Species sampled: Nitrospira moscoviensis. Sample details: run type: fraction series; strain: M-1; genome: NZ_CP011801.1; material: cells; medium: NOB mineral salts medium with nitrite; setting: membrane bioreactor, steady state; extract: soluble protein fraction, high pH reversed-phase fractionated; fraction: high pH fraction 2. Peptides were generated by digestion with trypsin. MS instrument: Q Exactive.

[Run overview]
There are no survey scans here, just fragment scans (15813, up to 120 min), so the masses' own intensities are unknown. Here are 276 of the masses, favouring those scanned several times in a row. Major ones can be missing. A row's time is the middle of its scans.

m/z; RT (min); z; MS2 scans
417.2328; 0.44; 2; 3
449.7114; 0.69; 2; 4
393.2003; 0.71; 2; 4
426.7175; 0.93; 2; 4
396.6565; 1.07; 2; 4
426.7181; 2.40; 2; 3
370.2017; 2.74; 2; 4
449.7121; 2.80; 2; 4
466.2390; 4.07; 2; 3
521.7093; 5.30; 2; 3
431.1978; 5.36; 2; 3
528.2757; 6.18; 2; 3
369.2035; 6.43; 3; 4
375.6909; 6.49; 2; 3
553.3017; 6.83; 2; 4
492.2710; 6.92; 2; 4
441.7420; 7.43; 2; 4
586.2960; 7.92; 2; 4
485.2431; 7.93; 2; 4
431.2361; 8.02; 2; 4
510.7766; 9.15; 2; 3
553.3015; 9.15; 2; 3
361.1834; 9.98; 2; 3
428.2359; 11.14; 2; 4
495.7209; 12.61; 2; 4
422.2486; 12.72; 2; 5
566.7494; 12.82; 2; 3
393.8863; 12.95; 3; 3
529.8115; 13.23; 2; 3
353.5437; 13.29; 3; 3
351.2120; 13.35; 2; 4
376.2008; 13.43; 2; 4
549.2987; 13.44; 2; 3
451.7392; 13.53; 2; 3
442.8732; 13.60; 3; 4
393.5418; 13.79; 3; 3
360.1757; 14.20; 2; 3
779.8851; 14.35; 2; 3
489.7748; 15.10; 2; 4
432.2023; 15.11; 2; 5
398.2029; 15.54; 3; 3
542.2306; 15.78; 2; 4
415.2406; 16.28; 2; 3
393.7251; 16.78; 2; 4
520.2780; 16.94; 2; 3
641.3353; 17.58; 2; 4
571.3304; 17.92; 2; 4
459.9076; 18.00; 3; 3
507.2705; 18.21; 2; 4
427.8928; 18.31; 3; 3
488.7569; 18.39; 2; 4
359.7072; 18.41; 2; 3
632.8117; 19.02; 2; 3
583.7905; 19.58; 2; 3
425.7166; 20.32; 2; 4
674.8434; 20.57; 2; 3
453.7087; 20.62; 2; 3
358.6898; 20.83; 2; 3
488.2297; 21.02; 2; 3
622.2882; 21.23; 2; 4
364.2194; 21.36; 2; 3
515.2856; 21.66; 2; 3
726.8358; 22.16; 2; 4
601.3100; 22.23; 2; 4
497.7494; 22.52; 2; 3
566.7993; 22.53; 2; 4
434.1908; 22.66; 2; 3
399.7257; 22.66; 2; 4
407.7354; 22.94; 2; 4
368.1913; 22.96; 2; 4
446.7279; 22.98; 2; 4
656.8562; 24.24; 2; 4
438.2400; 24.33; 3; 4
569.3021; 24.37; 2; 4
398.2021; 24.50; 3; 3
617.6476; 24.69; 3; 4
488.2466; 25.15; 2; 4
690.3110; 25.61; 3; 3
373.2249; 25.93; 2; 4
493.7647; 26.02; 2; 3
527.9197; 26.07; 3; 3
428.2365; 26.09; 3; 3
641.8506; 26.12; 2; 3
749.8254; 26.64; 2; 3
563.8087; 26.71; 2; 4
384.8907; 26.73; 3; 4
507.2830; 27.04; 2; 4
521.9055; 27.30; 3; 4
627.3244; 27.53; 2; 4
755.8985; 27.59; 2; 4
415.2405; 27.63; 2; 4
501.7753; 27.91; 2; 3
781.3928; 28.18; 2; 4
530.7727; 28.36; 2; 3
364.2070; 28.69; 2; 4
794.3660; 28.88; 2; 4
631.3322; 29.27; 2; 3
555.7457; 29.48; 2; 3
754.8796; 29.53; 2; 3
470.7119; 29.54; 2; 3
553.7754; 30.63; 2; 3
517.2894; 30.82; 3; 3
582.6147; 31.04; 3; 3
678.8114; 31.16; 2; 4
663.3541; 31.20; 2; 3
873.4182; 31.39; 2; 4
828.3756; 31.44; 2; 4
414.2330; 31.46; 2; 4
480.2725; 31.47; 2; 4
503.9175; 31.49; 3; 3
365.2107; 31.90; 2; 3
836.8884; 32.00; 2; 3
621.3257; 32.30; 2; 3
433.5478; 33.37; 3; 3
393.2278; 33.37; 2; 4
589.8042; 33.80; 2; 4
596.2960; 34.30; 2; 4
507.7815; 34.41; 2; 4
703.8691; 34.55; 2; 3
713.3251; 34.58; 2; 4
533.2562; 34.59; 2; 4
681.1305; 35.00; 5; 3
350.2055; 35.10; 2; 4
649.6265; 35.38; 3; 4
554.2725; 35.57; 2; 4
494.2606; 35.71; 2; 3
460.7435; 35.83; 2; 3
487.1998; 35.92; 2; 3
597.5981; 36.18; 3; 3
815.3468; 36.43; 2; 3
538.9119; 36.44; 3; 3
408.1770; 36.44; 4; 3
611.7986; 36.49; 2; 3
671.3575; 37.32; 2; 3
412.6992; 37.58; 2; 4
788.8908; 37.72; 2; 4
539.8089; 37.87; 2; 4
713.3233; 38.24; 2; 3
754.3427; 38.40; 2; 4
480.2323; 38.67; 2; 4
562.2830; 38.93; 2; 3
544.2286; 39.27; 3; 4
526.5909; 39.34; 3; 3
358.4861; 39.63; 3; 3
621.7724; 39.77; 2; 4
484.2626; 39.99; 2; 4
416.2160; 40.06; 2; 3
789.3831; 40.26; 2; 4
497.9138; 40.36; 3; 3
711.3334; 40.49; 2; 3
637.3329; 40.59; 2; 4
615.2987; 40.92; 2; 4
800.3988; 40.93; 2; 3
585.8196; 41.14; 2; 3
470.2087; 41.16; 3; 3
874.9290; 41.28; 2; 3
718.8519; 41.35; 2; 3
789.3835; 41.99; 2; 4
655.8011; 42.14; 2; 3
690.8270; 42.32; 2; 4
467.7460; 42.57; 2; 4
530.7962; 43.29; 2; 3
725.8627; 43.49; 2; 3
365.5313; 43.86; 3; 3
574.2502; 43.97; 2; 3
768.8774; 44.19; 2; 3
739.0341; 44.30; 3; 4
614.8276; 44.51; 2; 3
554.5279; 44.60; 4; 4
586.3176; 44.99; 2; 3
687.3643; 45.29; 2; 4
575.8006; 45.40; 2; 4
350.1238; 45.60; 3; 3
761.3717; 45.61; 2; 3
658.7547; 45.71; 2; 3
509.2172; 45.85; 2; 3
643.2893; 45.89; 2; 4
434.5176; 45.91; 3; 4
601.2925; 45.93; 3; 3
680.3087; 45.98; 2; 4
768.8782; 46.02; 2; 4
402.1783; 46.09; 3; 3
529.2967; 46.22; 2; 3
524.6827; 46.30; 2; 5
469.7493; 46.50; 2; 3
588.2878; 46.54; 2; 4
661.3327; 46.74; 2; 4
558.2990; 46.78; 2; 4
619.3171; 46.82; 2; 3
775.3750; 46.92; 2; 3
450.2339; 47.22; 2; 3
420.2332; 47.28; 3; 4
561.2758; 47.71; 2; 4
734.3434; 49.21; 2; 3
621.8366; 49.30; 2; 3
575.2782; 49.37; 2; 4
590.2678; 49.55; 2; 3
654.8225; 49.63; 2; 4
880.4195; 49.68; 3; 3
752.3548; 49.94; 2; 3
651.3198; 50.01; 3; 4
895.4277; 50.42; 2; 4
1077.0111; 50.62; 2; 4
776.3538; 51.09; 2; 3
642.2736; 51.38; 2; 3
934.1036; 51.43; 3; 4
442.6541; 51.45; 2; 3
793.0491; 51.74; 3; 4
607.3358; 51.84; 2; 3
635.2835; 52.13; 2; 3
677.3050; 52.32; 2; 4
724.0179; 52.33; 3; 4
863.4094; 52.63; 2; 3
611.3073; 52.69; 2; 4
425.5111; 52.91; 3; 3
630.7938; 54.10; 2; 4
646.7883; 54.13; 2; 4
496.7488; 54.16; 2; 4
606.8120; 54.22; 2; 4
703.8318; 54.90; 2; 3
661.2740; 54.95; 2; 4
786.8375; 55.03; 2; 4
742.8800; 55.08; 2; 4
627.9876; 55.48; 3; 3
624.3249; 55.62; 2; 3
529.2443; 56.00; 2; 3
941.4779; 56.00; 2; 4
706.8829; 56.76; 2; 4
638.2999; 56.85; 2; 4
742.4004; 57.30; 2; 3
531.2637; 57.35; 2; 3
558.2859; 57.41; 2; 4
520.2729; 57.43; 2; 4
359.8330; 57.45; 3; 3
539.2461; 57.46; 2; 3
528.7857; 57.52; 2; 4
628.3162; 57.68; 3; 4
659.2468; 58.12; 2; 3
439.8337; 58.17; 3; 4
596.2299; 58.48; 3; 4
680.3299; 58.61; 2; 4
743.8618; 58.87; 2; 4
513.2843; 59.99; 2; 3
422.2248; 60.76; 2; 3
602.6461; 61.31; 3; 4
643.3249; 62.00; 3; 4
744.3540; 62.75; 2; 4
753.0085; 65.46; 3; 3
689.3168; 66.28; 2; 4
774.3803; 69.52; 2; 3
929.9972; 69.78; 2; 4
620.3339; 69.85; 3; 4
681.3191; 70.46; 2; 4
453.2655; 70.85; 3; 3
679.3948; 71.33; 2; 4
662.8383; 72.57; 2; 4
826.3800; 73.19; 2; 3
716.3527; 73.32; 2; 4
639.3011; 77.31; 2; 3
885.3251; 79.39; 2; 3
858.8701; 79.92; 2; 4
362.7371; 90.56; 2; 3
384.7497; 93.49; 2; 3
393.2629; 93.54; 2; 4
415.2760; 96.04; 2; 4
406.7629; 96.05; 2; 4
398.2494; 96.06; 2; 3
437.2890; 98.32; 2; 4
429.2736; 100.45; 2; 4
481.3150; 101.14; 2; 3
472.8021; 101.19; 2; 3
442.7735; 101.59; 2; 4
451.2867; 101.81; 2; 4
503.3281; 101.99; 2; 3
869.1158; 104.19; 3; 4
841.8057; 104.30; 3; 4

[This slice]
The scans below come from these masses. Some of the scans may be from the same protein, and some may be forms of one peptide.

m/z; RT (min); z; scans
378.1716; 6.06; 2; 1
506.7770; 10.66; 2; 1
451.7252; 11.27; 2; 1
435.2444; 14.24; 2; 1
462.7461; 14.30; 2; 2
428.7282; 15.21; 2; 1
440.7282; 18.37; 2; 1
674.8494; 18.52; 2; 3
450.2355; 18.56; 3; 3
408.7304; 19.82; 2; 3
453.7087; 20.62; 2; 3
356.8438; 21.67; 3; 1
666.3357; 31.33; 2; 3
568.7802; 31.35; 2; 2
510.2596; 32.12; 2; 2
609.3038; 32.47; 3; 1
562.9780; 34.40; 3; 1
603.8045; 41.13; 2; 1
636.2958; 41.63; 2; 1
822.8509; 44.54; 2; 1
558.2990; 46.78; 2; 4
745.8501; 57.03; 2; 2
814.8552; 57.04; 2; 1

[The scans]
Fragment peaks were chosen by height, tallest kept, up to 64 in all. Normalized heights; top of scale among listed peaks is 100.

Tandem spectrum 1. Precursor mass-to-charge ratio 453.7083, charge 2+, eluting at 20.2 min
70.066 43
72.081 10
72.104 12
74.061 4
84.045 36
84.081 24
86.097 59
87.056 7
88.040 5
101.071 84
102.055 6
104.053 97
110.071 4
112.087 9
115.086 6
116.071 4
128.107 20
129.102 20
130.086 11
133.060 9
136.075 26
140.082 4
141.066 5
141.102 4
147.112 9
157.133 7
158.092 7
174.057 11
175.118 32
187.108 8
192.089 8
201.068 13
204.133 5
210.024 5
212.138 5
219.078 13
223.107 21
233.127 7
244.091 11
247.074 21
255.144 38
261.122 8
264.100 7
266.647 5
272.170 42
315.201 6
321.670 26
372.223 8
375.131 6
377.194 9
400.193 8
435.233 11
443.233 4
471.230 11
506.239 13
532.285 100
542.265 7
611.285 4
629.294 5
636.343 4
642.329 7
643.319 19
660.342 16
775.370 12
Proposed peptide: MDQPYPR
Probability: 0.99
Peak assignments: imm P 70.066, imm Q-NH3 84.045, imm D 88.040, imm Q 101.071, imm M 104.053, imm R-NH3 112.087, imm Y 136.075, y1-NH3 158.092, y1 175.118, a2 219.078, internal PY-CO 233.127, internal DQ 244.091, b2 247.074, y2-NH3 255.144, internal PY 261.122, y4++ 266.647, y2 272.170, b3 375.131, y3 435.233, y4 532.285, y5-NH3 643.319, y5 660.342, y6 775.370
Another precursor seems to contribute: RDQAASNLEMAR [z=3] - y3 377.194, b3 400.193, b4 471.230, y4 506.239, b5 542.265, b6 629.294

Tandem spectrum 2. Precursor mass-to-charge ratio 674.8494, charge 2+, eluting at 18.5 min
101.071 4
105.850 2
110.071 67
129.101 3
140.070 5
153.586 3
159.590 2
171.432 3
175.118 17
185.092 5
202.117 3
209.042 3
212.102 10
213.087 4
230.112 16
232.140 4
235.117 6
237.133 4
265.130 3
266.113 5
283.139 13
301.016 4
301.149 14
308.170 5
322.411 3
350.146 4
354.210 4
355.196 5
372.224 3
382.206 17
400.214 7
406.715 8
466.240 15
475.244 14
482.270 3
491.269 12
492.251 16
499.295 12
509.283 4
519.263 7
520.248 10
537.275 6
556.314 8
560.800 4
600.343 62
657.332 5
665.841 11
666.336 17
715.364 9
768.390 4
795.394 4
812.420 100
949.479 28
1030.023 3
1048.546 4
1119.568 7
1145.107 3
Proposed peptide: QTAVHPDTPQVR
Probability: 0.99
Peak assignments: a1 101.071, imm H 110.071, y1 175.118, a2 202.117, b2-H2O 212.102, b2-NH3 213.087, b2 230.112, internal HP 235.117, internal VH 237.133, b3-H2O 283.139, b3 301.149, internal AVH 308.170, internal HPD 350.146, a4 372.224, b4-H2O 382.206, b4 400.214, y7++ 406.715, y8-H2O++ 466.240, y8++ 475.244, y4-NH3 482.270, y4 499.295, a5 509.283, b5-H2O 519.263, b5-NH3 520.248, b5 537.275, y5 600.343, parent-H2O++ 665.841, parent-NH3++ 666.336, y6 715.364, y7-NH3 795.394, y7 812.420, y8 949.479, y9 1048.546

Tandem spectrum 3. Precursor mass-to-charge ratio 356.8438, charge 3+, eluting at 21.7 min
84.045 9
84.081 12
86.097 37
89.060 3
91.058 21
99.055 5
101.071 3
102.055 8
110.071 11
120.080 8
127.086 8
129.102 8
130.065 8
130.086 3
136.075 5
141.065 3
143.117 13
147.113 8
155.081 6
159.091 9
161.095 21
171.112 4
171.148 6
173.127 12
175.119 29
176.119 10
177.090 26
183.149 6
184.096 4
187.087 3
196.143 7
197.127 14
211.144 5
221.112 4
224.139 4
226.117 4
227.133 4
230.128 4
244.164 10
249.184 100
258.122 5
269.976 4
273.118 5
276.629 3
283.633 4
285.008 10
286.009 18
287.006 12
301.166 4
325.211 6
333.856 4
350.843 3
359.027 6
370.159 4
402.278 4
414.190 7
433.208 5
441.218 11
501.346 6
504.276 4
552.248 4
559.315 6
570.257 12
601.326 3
Proposed peptide: QLAWEHER
Probability: 0.90
Peak assignments: imm E-H2O 84.045, imm L/I 86.097, a1 101.071, imm E 102.055, imm H 110.071, imm W 159.091, y1 175.119, y3++ 221.112, b2-H2O 224.139, y4-H2O++ 276.629, parent-H2O+++ 350.843, y5-NH3++ 370.159, y6++ 414.190, y3 441.218, y4-H2O 552.248, y4 570.257

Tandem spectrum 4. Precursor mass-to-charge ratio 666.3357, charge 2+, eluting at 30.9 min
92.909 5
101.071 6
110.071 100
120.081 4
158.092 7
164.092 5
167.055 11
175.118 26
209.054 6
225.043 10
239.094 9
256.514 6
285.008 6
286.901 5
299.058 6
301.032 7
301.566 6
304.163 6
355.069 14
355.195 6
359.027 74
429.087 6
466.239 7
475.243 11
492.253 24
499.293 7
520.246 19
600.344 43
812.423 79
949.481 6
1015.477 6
Against scan 2, this peptide measures about 17.03 Da lighter. Recurring here: that scan's y1, y4, y5, y7, y8 and y8++. Moved by the same mass: that scan's b5 to 520.246.
Proposed peptide: (pyro)-QTAVHPDTPQVR
Probability: 0.90
Peak assignments: imm Q 101.071, imm H 110.071, y1-NH3 158.092, y1 175.118, y8-H2O++ 466.239, y8++ 475.243, a5 492.253, y4 499.293, b5 520.246, y5 600.344, y7 812.423, y8 949.481

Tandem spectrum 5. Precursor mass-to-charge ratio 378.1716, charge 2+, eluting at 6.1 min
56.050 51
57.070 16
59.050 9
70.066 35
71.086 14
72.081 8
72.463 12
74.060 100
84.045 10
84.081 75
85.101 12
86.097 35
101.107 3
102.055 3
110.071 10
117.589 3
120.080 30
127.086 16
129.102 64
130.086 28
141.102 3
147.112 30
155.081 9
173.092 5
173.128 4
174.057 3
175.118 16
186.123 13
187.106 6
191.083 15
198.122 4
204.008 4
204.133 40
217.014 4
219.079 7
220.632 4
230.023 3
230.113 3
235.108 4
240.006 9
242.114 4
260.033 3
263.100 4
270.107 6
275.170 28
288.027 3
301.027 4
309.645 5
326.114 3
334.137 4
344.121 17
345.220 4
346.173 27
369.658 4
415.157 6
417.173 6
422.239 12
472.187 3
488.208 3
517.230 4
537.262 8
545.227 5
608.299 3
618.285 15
Proposed peptide: M(ox)ADFAGK
Probability: 0.99
Peak assignments: imm K-NH3 84.081, imm K 101.107, imm F 120.080, y1-H2O 129.102, y1-NH3 130.086, y1 147.112, b2-CH4SO 155.081, y2-H2O 186.123, y2-NH3 187.106, a2 191.083, y2 204.133, b2 219.079, b3-CH4SO 270.107, y3 275.170, internal ADF 334.137, parent-CH4SO++ 346.173, parent-NH3++ 369.658, b4-CH4SO 417.173, y4 422.239, b5-CH4SO 488.208, y5 537.262, y6 608.299

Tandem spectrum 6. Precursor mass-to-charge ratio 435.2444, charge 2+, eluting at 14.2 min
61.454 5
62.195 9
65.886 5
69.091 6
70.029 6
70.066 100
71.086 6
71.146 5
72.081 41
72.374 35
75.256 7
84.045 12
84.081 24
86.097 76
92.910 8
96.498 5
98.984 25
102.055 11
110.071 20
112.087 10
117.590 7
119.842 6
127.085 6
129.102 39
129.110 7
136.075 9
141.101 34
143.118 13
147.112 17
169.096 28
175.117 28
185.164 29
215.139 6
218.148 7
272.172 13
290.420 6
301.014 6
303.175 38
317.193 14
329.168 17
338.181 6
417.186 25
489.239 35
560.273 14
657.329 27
Proposed peptide: not identified

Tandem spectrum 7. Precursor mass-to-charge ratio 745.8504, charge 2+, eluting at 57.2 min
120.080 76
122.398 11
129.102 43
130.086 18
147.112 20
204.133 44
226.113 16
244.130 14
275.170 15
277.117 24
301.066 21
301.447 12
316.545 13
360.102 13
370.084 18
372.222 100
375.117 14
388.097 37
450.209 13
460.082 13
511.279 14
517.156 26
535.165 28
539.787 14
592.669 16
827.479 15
Proposed peptide: none found

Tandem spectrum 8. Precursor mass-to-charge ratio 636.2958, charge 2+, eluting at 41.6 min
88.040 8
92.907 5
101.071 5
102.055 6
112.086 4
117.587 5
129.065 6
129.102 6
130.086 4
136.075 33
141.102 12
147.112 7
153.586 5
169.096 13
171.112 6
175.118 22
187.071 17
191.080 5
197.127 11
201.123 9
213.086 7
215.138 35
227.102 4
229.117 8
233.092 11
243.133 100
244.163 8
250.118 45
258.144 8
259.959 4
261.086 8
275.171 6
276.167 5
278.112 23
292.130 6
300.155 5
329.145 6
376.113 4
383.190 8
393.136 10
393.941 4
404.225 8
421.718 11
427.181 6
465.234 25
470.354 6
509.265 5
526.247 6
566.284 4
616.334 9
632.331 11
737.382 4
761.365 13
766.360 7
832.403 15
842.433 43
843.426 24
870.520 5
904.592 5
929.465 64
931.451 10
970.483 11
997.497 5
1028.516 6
Proposed peptide: NYDIAADAYQK
Probability: 0.99
Peak assignments: imm D 88.040, imm Q 101.071, y1-H2O 129.102, y1-NH3 130.086, imm Y 136.075, y1 147.112, a2 250.118, y2-NH3 258.144, b2-NH3 261.086, y2 275.171, b2 278.112, b3-NH3 376.113, b3 393.136, y4 509.265, y7 766.360
Another precursor seems to contribute: GELGAPELEQAR [z=2] - y1 175.118, b2 187.071, b3 300.155, y5 616.334, y7 842.433, y9 970.483

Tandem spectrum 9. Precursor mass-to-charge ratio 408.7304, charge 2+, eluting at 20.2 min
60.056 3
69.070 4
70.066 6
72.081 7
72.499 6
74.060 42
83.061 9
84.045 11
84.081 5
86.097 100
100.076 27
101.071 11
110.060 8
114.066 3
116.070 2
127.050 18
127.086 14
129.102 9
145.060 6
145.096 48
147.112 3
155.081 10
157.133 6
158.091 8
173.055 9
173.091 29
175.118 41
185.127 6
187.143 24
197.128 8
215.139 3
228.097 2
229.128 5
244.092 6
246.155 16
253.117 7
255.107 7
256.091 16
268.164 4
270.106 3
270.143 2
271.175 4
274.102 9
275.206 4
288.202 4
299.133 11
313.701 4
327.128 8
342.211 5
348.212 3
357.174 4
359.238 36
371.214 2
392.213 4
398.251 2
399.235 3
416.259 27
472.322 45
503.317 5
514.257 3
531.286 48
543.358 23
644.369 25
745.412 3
Proposed peptide: ATIDQIR
Probability: 0.99
Peak assignments: imm T 74.060, imm Q-NH3 84.045, imm L/I 86.097, imm Q 101.071, a2 145.096, b2-H2O 155.081, y1-NH3 158.091, b2 173.091, y1 175.118, internal TI-CO 187.143, internal TI-H2O 197.128, internal TI 215.139, internal DQ 244.092, b3-H2O 268.164, y2-NH3 271.175, y2 288.202, internal IDQ 357.174, y3-H2O 398.251, y3-NH3 399.235, y3 416.259, y4-NH3 514.257, y4 531.286, y5 644.369, y6 745.412

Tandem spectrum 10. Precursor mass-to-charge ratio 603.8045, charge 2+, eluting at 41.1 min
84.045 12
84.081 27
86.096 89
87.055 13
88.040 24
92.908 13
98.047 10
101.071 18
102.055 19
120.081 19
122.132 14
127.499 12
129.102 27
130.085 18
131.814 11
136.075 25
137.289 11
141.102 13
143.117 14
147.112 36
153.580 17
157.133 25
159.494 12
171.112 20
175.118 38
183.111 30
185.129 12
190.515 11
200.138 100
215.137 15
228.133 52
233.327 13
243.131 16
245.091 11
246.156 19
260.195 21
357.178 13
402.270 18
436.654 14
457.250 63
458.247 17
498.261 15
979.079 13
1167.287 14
Proposed peptide: NLEMSTEAAIK
Probability: 0.98
Peak assignments: imm E-H2O 84.045, imm K-NH3 84.081, imm L/I 86.096, a1 87.055, imm E 102.055, y1-H2O 129.102, y1-NH3 130.085, y1 147.112, a2 200.138, b2 228.133, y2 260.195, b3 357.178, y4 402.270

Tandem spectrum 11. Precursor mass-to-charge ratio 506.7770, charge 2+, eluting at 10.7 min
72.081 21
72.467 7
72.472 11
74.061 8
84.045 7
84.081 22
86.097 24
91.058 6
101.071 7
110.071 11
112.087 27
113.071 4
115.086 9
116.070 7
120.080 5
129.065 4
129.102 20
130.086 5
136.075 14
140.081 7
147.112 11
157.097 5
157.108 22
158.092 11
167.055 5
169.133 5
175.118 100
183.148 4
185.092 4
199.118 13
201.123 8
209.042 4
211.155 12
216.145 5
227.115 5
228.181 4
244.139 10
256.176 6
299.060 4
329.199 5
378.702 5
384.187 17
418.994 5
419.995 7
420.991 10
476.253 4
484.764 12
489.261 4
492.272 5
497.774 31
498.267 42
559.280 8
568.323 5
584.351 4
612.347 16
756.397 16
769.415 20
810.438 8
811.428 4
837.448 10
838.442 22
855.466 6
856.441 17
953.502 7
Proposed peptide: RSPIGTPER
Probability: 0.99
Peak assignments: imm T 74.061, imm E-H2O 84.045, imm L/I 86.097, imm R-NH3 112.087, internal SP-CO 157.097, y1-H2O 157.108, y1-NH3 158.092, y1 175.118, internal SP 185.092, a2 216.145, b2-NH3 227.115, b2 244.139, y3-NH3 384.187, parent-H2O++ 497.774, parent-NH3++ 498.267, y5 559.280, a6 584.351, b6 612.347, y7 769.415, a8 810.438, b8 838.442, y8 856.441

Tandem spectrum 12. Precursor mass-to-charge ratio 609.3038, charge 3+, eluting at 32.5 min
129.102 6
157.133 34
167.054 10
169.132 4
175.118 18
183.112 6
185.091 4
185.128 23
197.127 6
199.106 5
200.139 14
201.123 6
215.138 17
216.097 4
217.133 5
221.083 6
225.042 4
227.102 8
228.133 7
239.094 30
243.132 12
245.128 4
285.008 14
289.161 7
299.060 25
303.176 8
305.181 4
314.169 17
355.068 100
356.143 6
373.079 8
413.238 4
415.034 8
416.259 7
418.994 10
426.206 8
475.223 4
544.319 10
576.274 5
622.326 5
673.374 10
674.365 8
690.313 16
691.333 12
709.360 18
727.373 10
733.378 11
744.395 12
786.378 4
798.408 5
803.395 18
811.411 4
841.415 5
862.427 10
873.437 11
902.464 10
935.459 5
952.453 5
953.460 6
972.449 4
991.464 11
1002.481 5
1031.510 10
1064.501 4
Proposed peptide: ETGRPVSPEEAEQIQR
Probability: 0.99
Peak assignments: y1 175.118, y2 303.176, internal PEE 356.143, y3 416.259, b4-H2O 426.206, y4 544.319, b6-H2O 622.326, b7-H2O 709.360, b7 727.373, y6 744.395, y14++ 798.408, y7 873.437, b9-H2O 935.459, b9 953.460, y8 1002.481, b10-H2O 1064.501
Another precursor seems to contribute: AIEVINTGENR [z=2] - b2 185.128, y2 289.161, b3 314.169, b4 413.238, y4 475.223, y5 576.274, y6 690.313, y7 803.395, y8 902.464, y9 1031.510

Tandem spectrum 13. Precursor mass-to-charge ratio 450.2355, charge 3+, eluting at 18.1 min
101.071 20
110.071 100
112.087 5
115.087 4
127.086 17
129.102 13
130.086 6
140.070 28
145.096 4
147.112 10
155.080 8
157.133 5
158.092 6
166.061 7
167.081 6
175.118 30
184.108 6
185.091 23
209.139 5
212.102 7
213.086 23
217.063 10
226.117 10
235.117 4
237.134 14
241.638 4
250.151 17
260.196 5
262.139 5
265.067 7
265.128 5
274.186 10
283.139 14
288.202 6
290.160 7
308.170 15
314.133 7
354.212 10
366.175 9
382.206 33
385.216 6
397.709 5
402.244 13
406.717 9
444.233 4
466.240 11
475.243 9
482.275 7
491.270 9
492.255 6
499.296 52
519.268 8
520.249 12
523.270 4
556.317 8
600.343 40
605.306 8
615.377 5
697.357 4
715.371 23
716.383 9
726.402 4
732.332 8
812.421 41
Same neutral mass as scan 2, in a different charge state and at about the same time. The peaks in common include scan 2's y1, y4, y5, y6, y7, y7++ and y8++.
Proposed peptide: QTAVHPDTPQVR
Probability: 0.99
Peak assignments: a1 101.071, imm H 110.071, imm R-NH3 112.087, y1-NH3 158.092, y1 175.118, internal VH-CO 209.139, b2-H2O 212.102, b2-NH3 213.086, internal PQ 226.117, internal HP 235.117, internal VH 237.134, y4-NH3++ 241.638, y4++ 250.151, y2 274.186, b3-H2O 283.139, internal AVH 308.170, internal PDT 314.133, b7-H2O++ 366.175, b4-H2O 382.206, y3-NH3 385.216, y7-H2O++ 397.709, y3 402.244, y7++ 406.717, parent-H2O+++ 444.233, y8-H2O++ 466.240, y8++ 475.243, y4-NH3 482.275, y4 499.296, b5-H2O 519.268, b5-NH3 520.249, y5 600.343, y6-H2O 697.357, y6 715.371, b7-NH3 732.332, y7 812.421

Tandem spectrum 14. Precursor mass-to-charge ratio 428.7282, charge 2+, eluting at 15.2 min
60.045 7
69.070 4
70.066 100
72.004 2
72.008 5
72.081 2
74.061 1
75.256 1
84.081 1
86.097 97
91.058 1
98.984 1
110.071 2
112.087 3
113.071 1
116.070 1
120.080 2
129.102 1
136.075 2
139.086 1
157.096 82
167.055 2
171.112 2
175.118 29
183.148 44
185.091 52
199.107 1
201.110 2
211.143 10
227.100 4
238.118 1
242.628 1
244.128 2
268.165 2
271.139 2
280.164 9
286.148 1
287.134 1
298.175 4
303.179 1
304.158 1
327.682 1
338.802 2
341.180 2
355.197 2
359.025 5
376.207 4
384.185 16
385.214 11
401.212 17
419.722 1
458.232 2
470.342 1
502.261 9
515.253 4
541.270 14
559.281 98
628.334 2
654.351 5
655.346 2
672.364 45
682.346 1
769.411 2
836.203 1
Against scan 11, this peptide measures about 156.10 Da lighter. Shared peaks include scan 11's y1, y5 and y7.
Proposed peptide: SPIGTPER
Probability: 0.99
Peak assignments: a1 60.045, imm P 70.066, imm T 74.061, imm L/I 86.097, imm R-NH3 112.087, a2 157.096, internal IG 171.112, y1 175.118, internal PI-CO 183.148, b2 185.091, internal TP 199.107, internal PI 211.143, internal PE 227.100, y4-H2O++ 242.628, internal PIG 268.165, y5-H2O++ 271.139, b3-H2O 280.164, y2-H2O 286.148, y2-NH3 287.134, b3 298.175, y2 304.158, y6-H2O++ 327.682, b4 355.197, y7-H2O++ 376.207, y3-NH3 384.185, y7++ 385.214, y3 401.212, parent-H2O++ 419.722, y4 502.261, y5-H2O 541.270, y5 559.281, y6-H2O 654.351, y6 672.364, y7 769.411

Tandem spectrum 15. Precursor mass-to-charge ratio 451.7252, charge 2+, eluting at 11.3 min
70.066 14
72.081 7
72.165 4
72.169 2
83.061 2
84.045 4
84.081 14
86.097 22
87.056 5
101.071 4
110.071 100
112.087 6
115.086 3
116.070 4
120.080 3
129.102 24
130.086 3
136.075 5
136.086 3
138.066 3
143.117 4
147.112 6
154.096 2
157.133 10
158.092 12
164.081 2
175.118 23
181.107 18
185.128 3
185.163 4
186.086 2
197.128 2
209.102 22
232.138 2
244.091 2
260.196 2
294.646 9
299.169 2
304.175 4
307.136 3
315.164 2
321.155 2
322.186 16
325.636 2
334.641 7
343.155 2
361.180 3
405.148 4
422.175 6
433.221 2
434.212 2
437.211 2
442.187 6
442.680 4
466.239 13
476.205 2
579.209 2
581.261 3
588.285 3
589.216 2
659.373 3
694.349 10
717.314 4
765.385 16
Proposed peptide: HALDQYR
Probability: 0.99
Peak assignments: imm Q-NH3 84.045, imm L/I 86.097, imm Q 101.071, imm H 110.071, imm R-NH3 112.087, imm Y 136.075, internal AL-CO 157.133, y1-NH3 158.092, y1 175.118, a2 181.107, internal AL 185.128, b2 209.102, internal DQ 244.091, b3-H2O 304.175, y2-NH3 321.155, b3 322.186, b4 437.211, y3 466.239, y4 581.261, y5 694.349, y6 765.385

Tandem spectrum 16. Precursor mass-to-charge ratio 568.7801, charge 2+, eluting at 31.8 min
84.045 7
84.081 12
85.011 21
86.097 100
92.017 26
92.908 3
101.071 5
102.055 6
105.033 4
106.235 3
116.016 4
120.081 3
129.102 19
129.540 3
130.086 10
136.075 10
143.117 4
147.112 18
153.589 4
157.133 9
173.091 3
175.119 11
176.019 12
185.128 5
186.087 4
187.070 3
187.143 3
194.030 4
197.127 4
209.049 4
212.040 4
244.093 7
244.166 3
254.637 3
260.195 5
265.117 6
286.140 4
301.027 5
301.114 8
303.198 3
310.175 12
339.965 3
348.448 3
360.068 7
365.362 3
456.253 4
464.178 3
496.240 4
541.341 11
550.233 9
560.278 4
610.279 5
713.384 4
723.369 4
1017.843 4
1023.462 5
Proposed peptide: IGDQINADYK
Probability: 0.99
Peak assignments: imm Q-NH3 84.045, imm K-NH3 84.081, imm L/I 86.097, imm Q 101.071, y1-H2O 129.102, y1-NH3 130.086, imm Y 136.075, a2 143.117, y1 147.112, b3 286.140, internal GDQ 301.114, y2 310.175, internal NADY 464.178, y4 496.240, parent-NH3++ 560.278, y5 610.279, y6 723.369, y9 1023.462

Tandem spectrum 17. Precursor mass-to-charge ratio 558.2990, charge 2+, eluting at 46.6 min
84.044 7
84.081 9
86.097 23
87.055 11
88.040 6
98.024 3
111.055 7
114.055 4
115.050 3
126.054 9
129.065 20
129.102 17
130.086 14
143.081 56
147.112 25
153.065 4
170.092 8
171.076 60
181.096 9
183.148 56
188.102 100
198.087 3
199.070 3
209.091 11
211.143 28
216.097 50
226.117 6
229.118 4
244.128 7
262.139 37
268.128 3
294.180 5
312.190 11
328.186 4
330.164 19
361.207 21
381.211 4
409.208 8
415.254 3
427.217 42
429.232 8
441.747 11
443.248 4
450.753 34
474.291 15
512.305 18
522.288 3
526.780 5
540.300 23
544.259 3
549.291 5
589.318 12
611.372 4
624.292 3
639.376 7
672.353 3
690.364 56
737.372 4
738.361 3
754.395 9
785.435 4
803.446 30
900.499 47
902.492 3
Proposed peptide: NTPLTDIVDK
Probability: 0.99
Peak assignments: imm K-NH3 84.081, imm L/I 86.097, a1 87.055, imm D 88.040, y1-H2O 129.102, y1-NH3 130.086, y1 147.112, internal PL-CO 183.148, a2 188.102, b2-H2O 198.087, b2-NH3 199.070, internal PL 211.143, b2 216.097, internal DI 229.118, y2-H2O 244.128, y2 262.139, internal TPL-H2O 294.180, internal TPL 312.190, internal DIV 328.186, internal LTD 330.164, y3 361.207, b4-NH3 409.208, internal PLTD 427.217, internal TDIV 429.232, y8-H2O++ 441.747, internal LTDI 443.248, y8++ 450.753, y4 474.291, internal PLTDI 540.300, parent-H2O++ 549.291, y5 589.318, b6-H2O 624.292, y6-H2O 672.353, y6 690.364, b7-H2O 737.372, b7-NH3 738.361, y7-H2O 785.435, y7 803.446, y8 900.499

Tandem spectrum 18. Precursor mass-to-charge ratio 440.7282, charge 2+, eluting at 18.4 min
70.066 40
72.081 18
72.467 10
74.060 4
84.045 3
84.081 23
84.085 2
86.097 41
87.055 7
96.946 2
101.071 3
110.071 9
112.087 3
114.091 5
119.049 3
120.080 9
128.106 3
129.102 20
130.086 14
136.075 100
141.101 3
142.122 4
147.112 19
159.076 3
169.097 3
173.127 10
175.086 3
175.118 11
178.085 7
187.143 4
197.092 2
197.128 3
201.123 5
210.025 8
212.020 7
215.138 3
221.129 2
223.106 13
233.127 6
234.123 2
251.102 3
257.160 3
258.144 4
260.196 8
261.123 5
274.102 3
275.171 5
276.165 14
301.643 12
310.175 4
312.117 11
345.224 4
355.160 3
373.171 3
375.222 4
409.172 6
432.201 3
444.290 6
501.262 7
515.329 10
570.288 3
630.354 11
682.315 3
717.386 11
Proposed peptide: YSDAVVAR
Probability: 0.90
Peak assignments: imm V 72.081, imm R-NH3 112.087, imm Y 136.075, y1 175.118, a2 223.106, b2 251.102, internal SDA 274.102, y3 345.224, internal SDAV 373.171, y4 444.290, y5 515.329, y6 630.354, y7 717.386

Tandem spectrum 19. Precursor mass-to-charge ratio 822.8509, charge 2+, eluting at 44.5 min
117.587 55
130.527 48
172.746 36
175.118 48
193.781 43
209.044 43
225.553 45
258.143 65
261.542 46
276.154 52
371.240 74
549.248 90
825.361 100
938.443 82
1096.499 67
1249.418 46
Proposed peptide: ANM(ox)DTSALFETGDEK
Probability: 0.90
Peak assignments: y2-H2O 258.143, y2 276.154, y5 549.248, y7 825.361, y8 938.443, y10 1096.499

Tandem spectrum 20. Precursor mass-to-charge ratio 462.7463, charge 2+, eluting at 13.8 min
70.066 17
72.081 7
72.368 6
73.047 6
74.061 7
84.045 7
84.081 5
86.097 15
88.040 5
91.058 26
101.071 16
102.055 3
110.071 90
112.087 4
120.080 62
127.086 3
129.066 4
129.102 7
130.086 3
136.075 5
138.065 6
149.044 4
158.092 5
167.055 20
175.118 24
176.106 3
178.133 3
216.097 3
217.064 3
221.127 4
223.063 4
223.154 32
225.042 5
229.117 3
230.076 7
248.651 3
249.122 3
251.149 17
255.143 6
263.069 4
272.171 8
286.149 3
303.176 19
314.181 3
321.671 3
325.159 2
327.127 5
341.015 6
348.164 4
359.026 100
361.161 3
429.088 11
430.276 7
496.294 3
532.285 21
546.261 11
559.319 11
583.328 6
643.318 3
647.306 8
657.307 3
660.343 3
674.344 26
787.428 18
Proposed peptide: HLDEVGVR
Probability: 0.99
Peak assignments: imm V 72.081, imm E-H2O 84.045, imm L/I 86.097, imm D 88.040, imm E 102.055, imm H 110.071, imm R-NH3 112.087, y1-NH3 158.092, y1 175.118, a2 223.154, b2 251.149, y3-NH3 314.181, b3-H2O 348.164, y4 430.276, y5 559.319, y6 674.344, y7 787.428

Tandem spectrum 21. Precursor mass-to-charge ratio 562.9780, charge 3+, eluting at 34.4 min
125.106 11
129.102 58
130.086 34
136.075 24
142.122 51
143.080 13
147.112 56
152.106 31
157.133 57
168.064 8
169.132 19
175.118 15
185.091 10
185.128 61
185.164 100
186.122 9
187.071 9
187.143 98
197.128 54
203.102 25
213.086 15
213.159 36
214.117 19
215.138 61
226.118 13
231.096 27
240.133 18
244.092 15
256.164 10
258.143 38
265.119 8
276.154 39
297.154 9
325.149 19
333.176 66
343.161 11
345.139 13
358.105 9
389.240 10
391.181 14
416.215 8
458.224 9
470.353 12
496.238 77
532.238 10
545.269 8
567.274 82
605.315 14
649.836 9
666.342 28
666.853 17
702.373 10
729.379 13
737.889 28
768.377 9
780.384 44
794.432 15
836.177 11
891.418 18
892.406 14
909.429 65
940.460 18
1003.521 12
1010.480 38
Proposed peptide: VLAASNKDLEKEIEK
Probability: 0.99
Peak assignments: y1-H2O 129.102, y1-NH3 130.086, y1 147.112, a2 185.164, b2 213.159, y2-H2O 258.143, y2 276.154, y3 389.240, y11++ 666.853, y12++ 702.373, y13-NH3++ 729.379, y13++ 737.889, y14++ 794.432, y8 1003.521
Another precursor seems to contribute: LAATYTIDEK [z=2] - b2 185.128, b3 256.164, y3 391.181, y5 605.315, y6 768.377, y8 940.460

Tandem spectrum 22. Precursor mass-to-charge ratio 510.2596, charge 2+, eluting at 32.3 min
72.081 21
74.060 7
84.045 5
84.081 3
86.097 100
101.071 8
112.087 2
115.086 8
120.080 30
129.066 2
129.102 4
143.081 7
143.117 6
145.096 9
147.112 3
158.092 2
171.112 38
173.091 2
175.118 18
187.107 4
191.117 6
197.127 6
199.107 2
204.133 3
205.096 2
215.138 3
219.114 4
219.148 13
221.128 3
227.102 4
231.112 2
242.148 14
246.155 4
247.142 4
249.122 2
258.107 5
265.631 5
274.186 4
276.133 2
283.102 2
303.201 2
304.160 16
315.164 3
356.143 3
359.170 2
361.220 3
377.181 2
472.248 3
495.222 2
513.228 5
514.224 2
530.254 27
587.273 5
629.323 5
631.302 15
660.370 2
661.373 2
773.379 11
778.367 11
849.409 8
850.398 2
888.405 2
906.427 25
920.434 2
Proposed peptide: IGAFTPEER
Probability: 0.99
Peak assignments: imm T 74.060, imm E-H2O 84.045, imm L/I 86.097, internal GA-CO 101.071, imm R-NH3 112.087, imm F 120.080, internal GA 129.066, a2 143.117, y1-NH3 158.092, b2 171.112, y1 175.118, internal AF-CO 191.117, internal TP 199.107, internal AF 219.114, internal FT-CO 221.128, internal PE 227.102, internal FT-H2O 231.112, b3 242.148, internal FT 249.122, y4++ 265.631, internal GAF 276.133, y2 304.160, internal PEE 356.143, internal GAFT 377.181, b5-H2O 472.248, y4-NH3 513.228, y4 530.254, y5 631.302, y6 778.367, y7 849.409, y8 906.427

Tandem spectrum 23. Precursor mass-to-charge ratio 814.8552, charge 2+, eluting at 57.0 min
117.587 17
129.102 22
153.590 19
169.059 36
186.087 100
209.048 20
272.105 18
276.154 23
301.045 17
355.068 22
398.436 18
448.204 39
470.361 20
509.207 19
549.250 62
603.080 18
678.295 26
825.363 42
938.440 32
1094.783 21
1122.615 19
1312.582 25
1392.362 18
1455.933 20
Relative to scan 19, the neutral mass is about 15.99 Da lighter. Shared peaks include scan 19's y2, y5, y7 and y8.
Proposed peptide: ANMDTSALFETGDEK
Probability: 0.99
Peak assignments: y1-H2O 129.102, b2-NH3 169.059, b2 186.087, y2 276.154, y4 448.204, y5 549.250, y6 678.295, y7 825.363, y8 938.440, y12 1312.582

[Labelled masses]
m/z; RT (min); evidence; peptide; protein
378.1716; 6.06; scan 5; M(ox)ADFAGK; aclB
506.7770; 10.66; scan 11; RSPIGTPER; rpmD
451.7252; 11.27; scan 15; HALDQYR; ntrX
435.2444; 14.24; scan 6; unlabelled; -
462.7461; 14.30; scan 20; HLDEVGVR; Putative Phosphoglycolate phosphatase (A0A0K2GBU9)
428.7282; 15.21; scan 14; SPIGTPER; rpmD
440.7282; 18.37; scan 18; YSDAVVAR; aclB
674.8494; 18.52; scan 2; QTAVHPDTPQVR; rpmD
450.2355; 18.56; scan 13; QTAVHPDTPQVR; rpmD
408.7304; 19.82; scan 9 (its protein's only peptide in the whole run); ATIDQIR; ispG (rests on one peptide)
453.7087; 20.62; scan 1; MDQPYPR; DUF5069 domain-containing protein (A0A0K2GGM7)
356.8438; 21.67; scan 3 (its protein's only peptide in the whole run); QLAWEHER; DUF4261 domain-containing protein (A0A0K2GIA8) (rests on one peptide)
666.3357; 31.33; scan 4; (pyro)-QTAVHPDTPQVR; rpmD
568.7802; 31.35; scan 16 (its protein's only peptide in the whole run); IGDQINADYK; Metanogen output domain-containing protein (A0A0K2GDR8) (rests on one peptide)
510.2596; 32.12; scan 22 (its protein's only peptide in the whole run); IGAFTPEER; Putative Small-conductance mechanosensitive channel MscS (A0A0K2GEC1) (rests on one peptide)
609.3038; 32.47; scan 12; ETGRPVSPEEAEQIQR; Putative Phosphoglycolate phosphatase (A0A0K2GBU9)
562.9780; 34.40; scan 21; VLAASNKDLEKEIEK; ntrX
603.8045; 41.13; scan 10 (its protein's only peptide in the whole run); NLEMSTEAAIK; Transglycosylase SLT domain-containing protein (A0A0K2G7B5) (rests on one peptide)
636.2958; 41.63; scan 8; NYDIAADAYQK; Uncharacterized protein (A0A0K2G711)
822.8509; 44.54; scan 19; ANM(ox)DTSALFETGDEK; Uncharacterized protein (A0A0K2G711)
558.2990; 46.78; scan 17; NTPLTDIVDK; aclB
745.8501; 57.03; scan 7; unlabelled; -
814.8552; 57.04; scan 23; ANMDTSALFETGDEK; Uncharacterized protein (A0A0K2G711)

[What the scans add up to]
- Scans 2, 4, 11, 13 and 14: 3 peptides of 50S ribosomal protein L30 (rpmD, A0A0K2GAL7). These scans cover residues 23-31 and 46-57 of its 72 residues.
- Scans 5, 17 and 18: 3 peptides of ATP-citrate lyase, beta subunit (aclB, A0A0K2G827). These scans cover residues 168-174, 274-281 and 385-394 of its 398 residues.
- Scans 8, 19 and 23: 2 peptides of Uncharacterized protein (NITMOv2_0210, A0A0K2G711). These scans cover residues 140-154 and 239-249 of its 381 residues.
- Scans 12 and 20: 2 peptides of Putative Phosphoglycolate phosphatase (NITMOv2_2001, A0A0K2GBU9). These scans cover residues 67-82 and 222-229 of its 231 residues.
- Scans 15 and 21: 2 peptides of Nitrogen assimilation regulatory protein NtrX (ntrX, A0A0K2G9K9). These scans cover residues 116-122 and 276-290 of its 464 residues.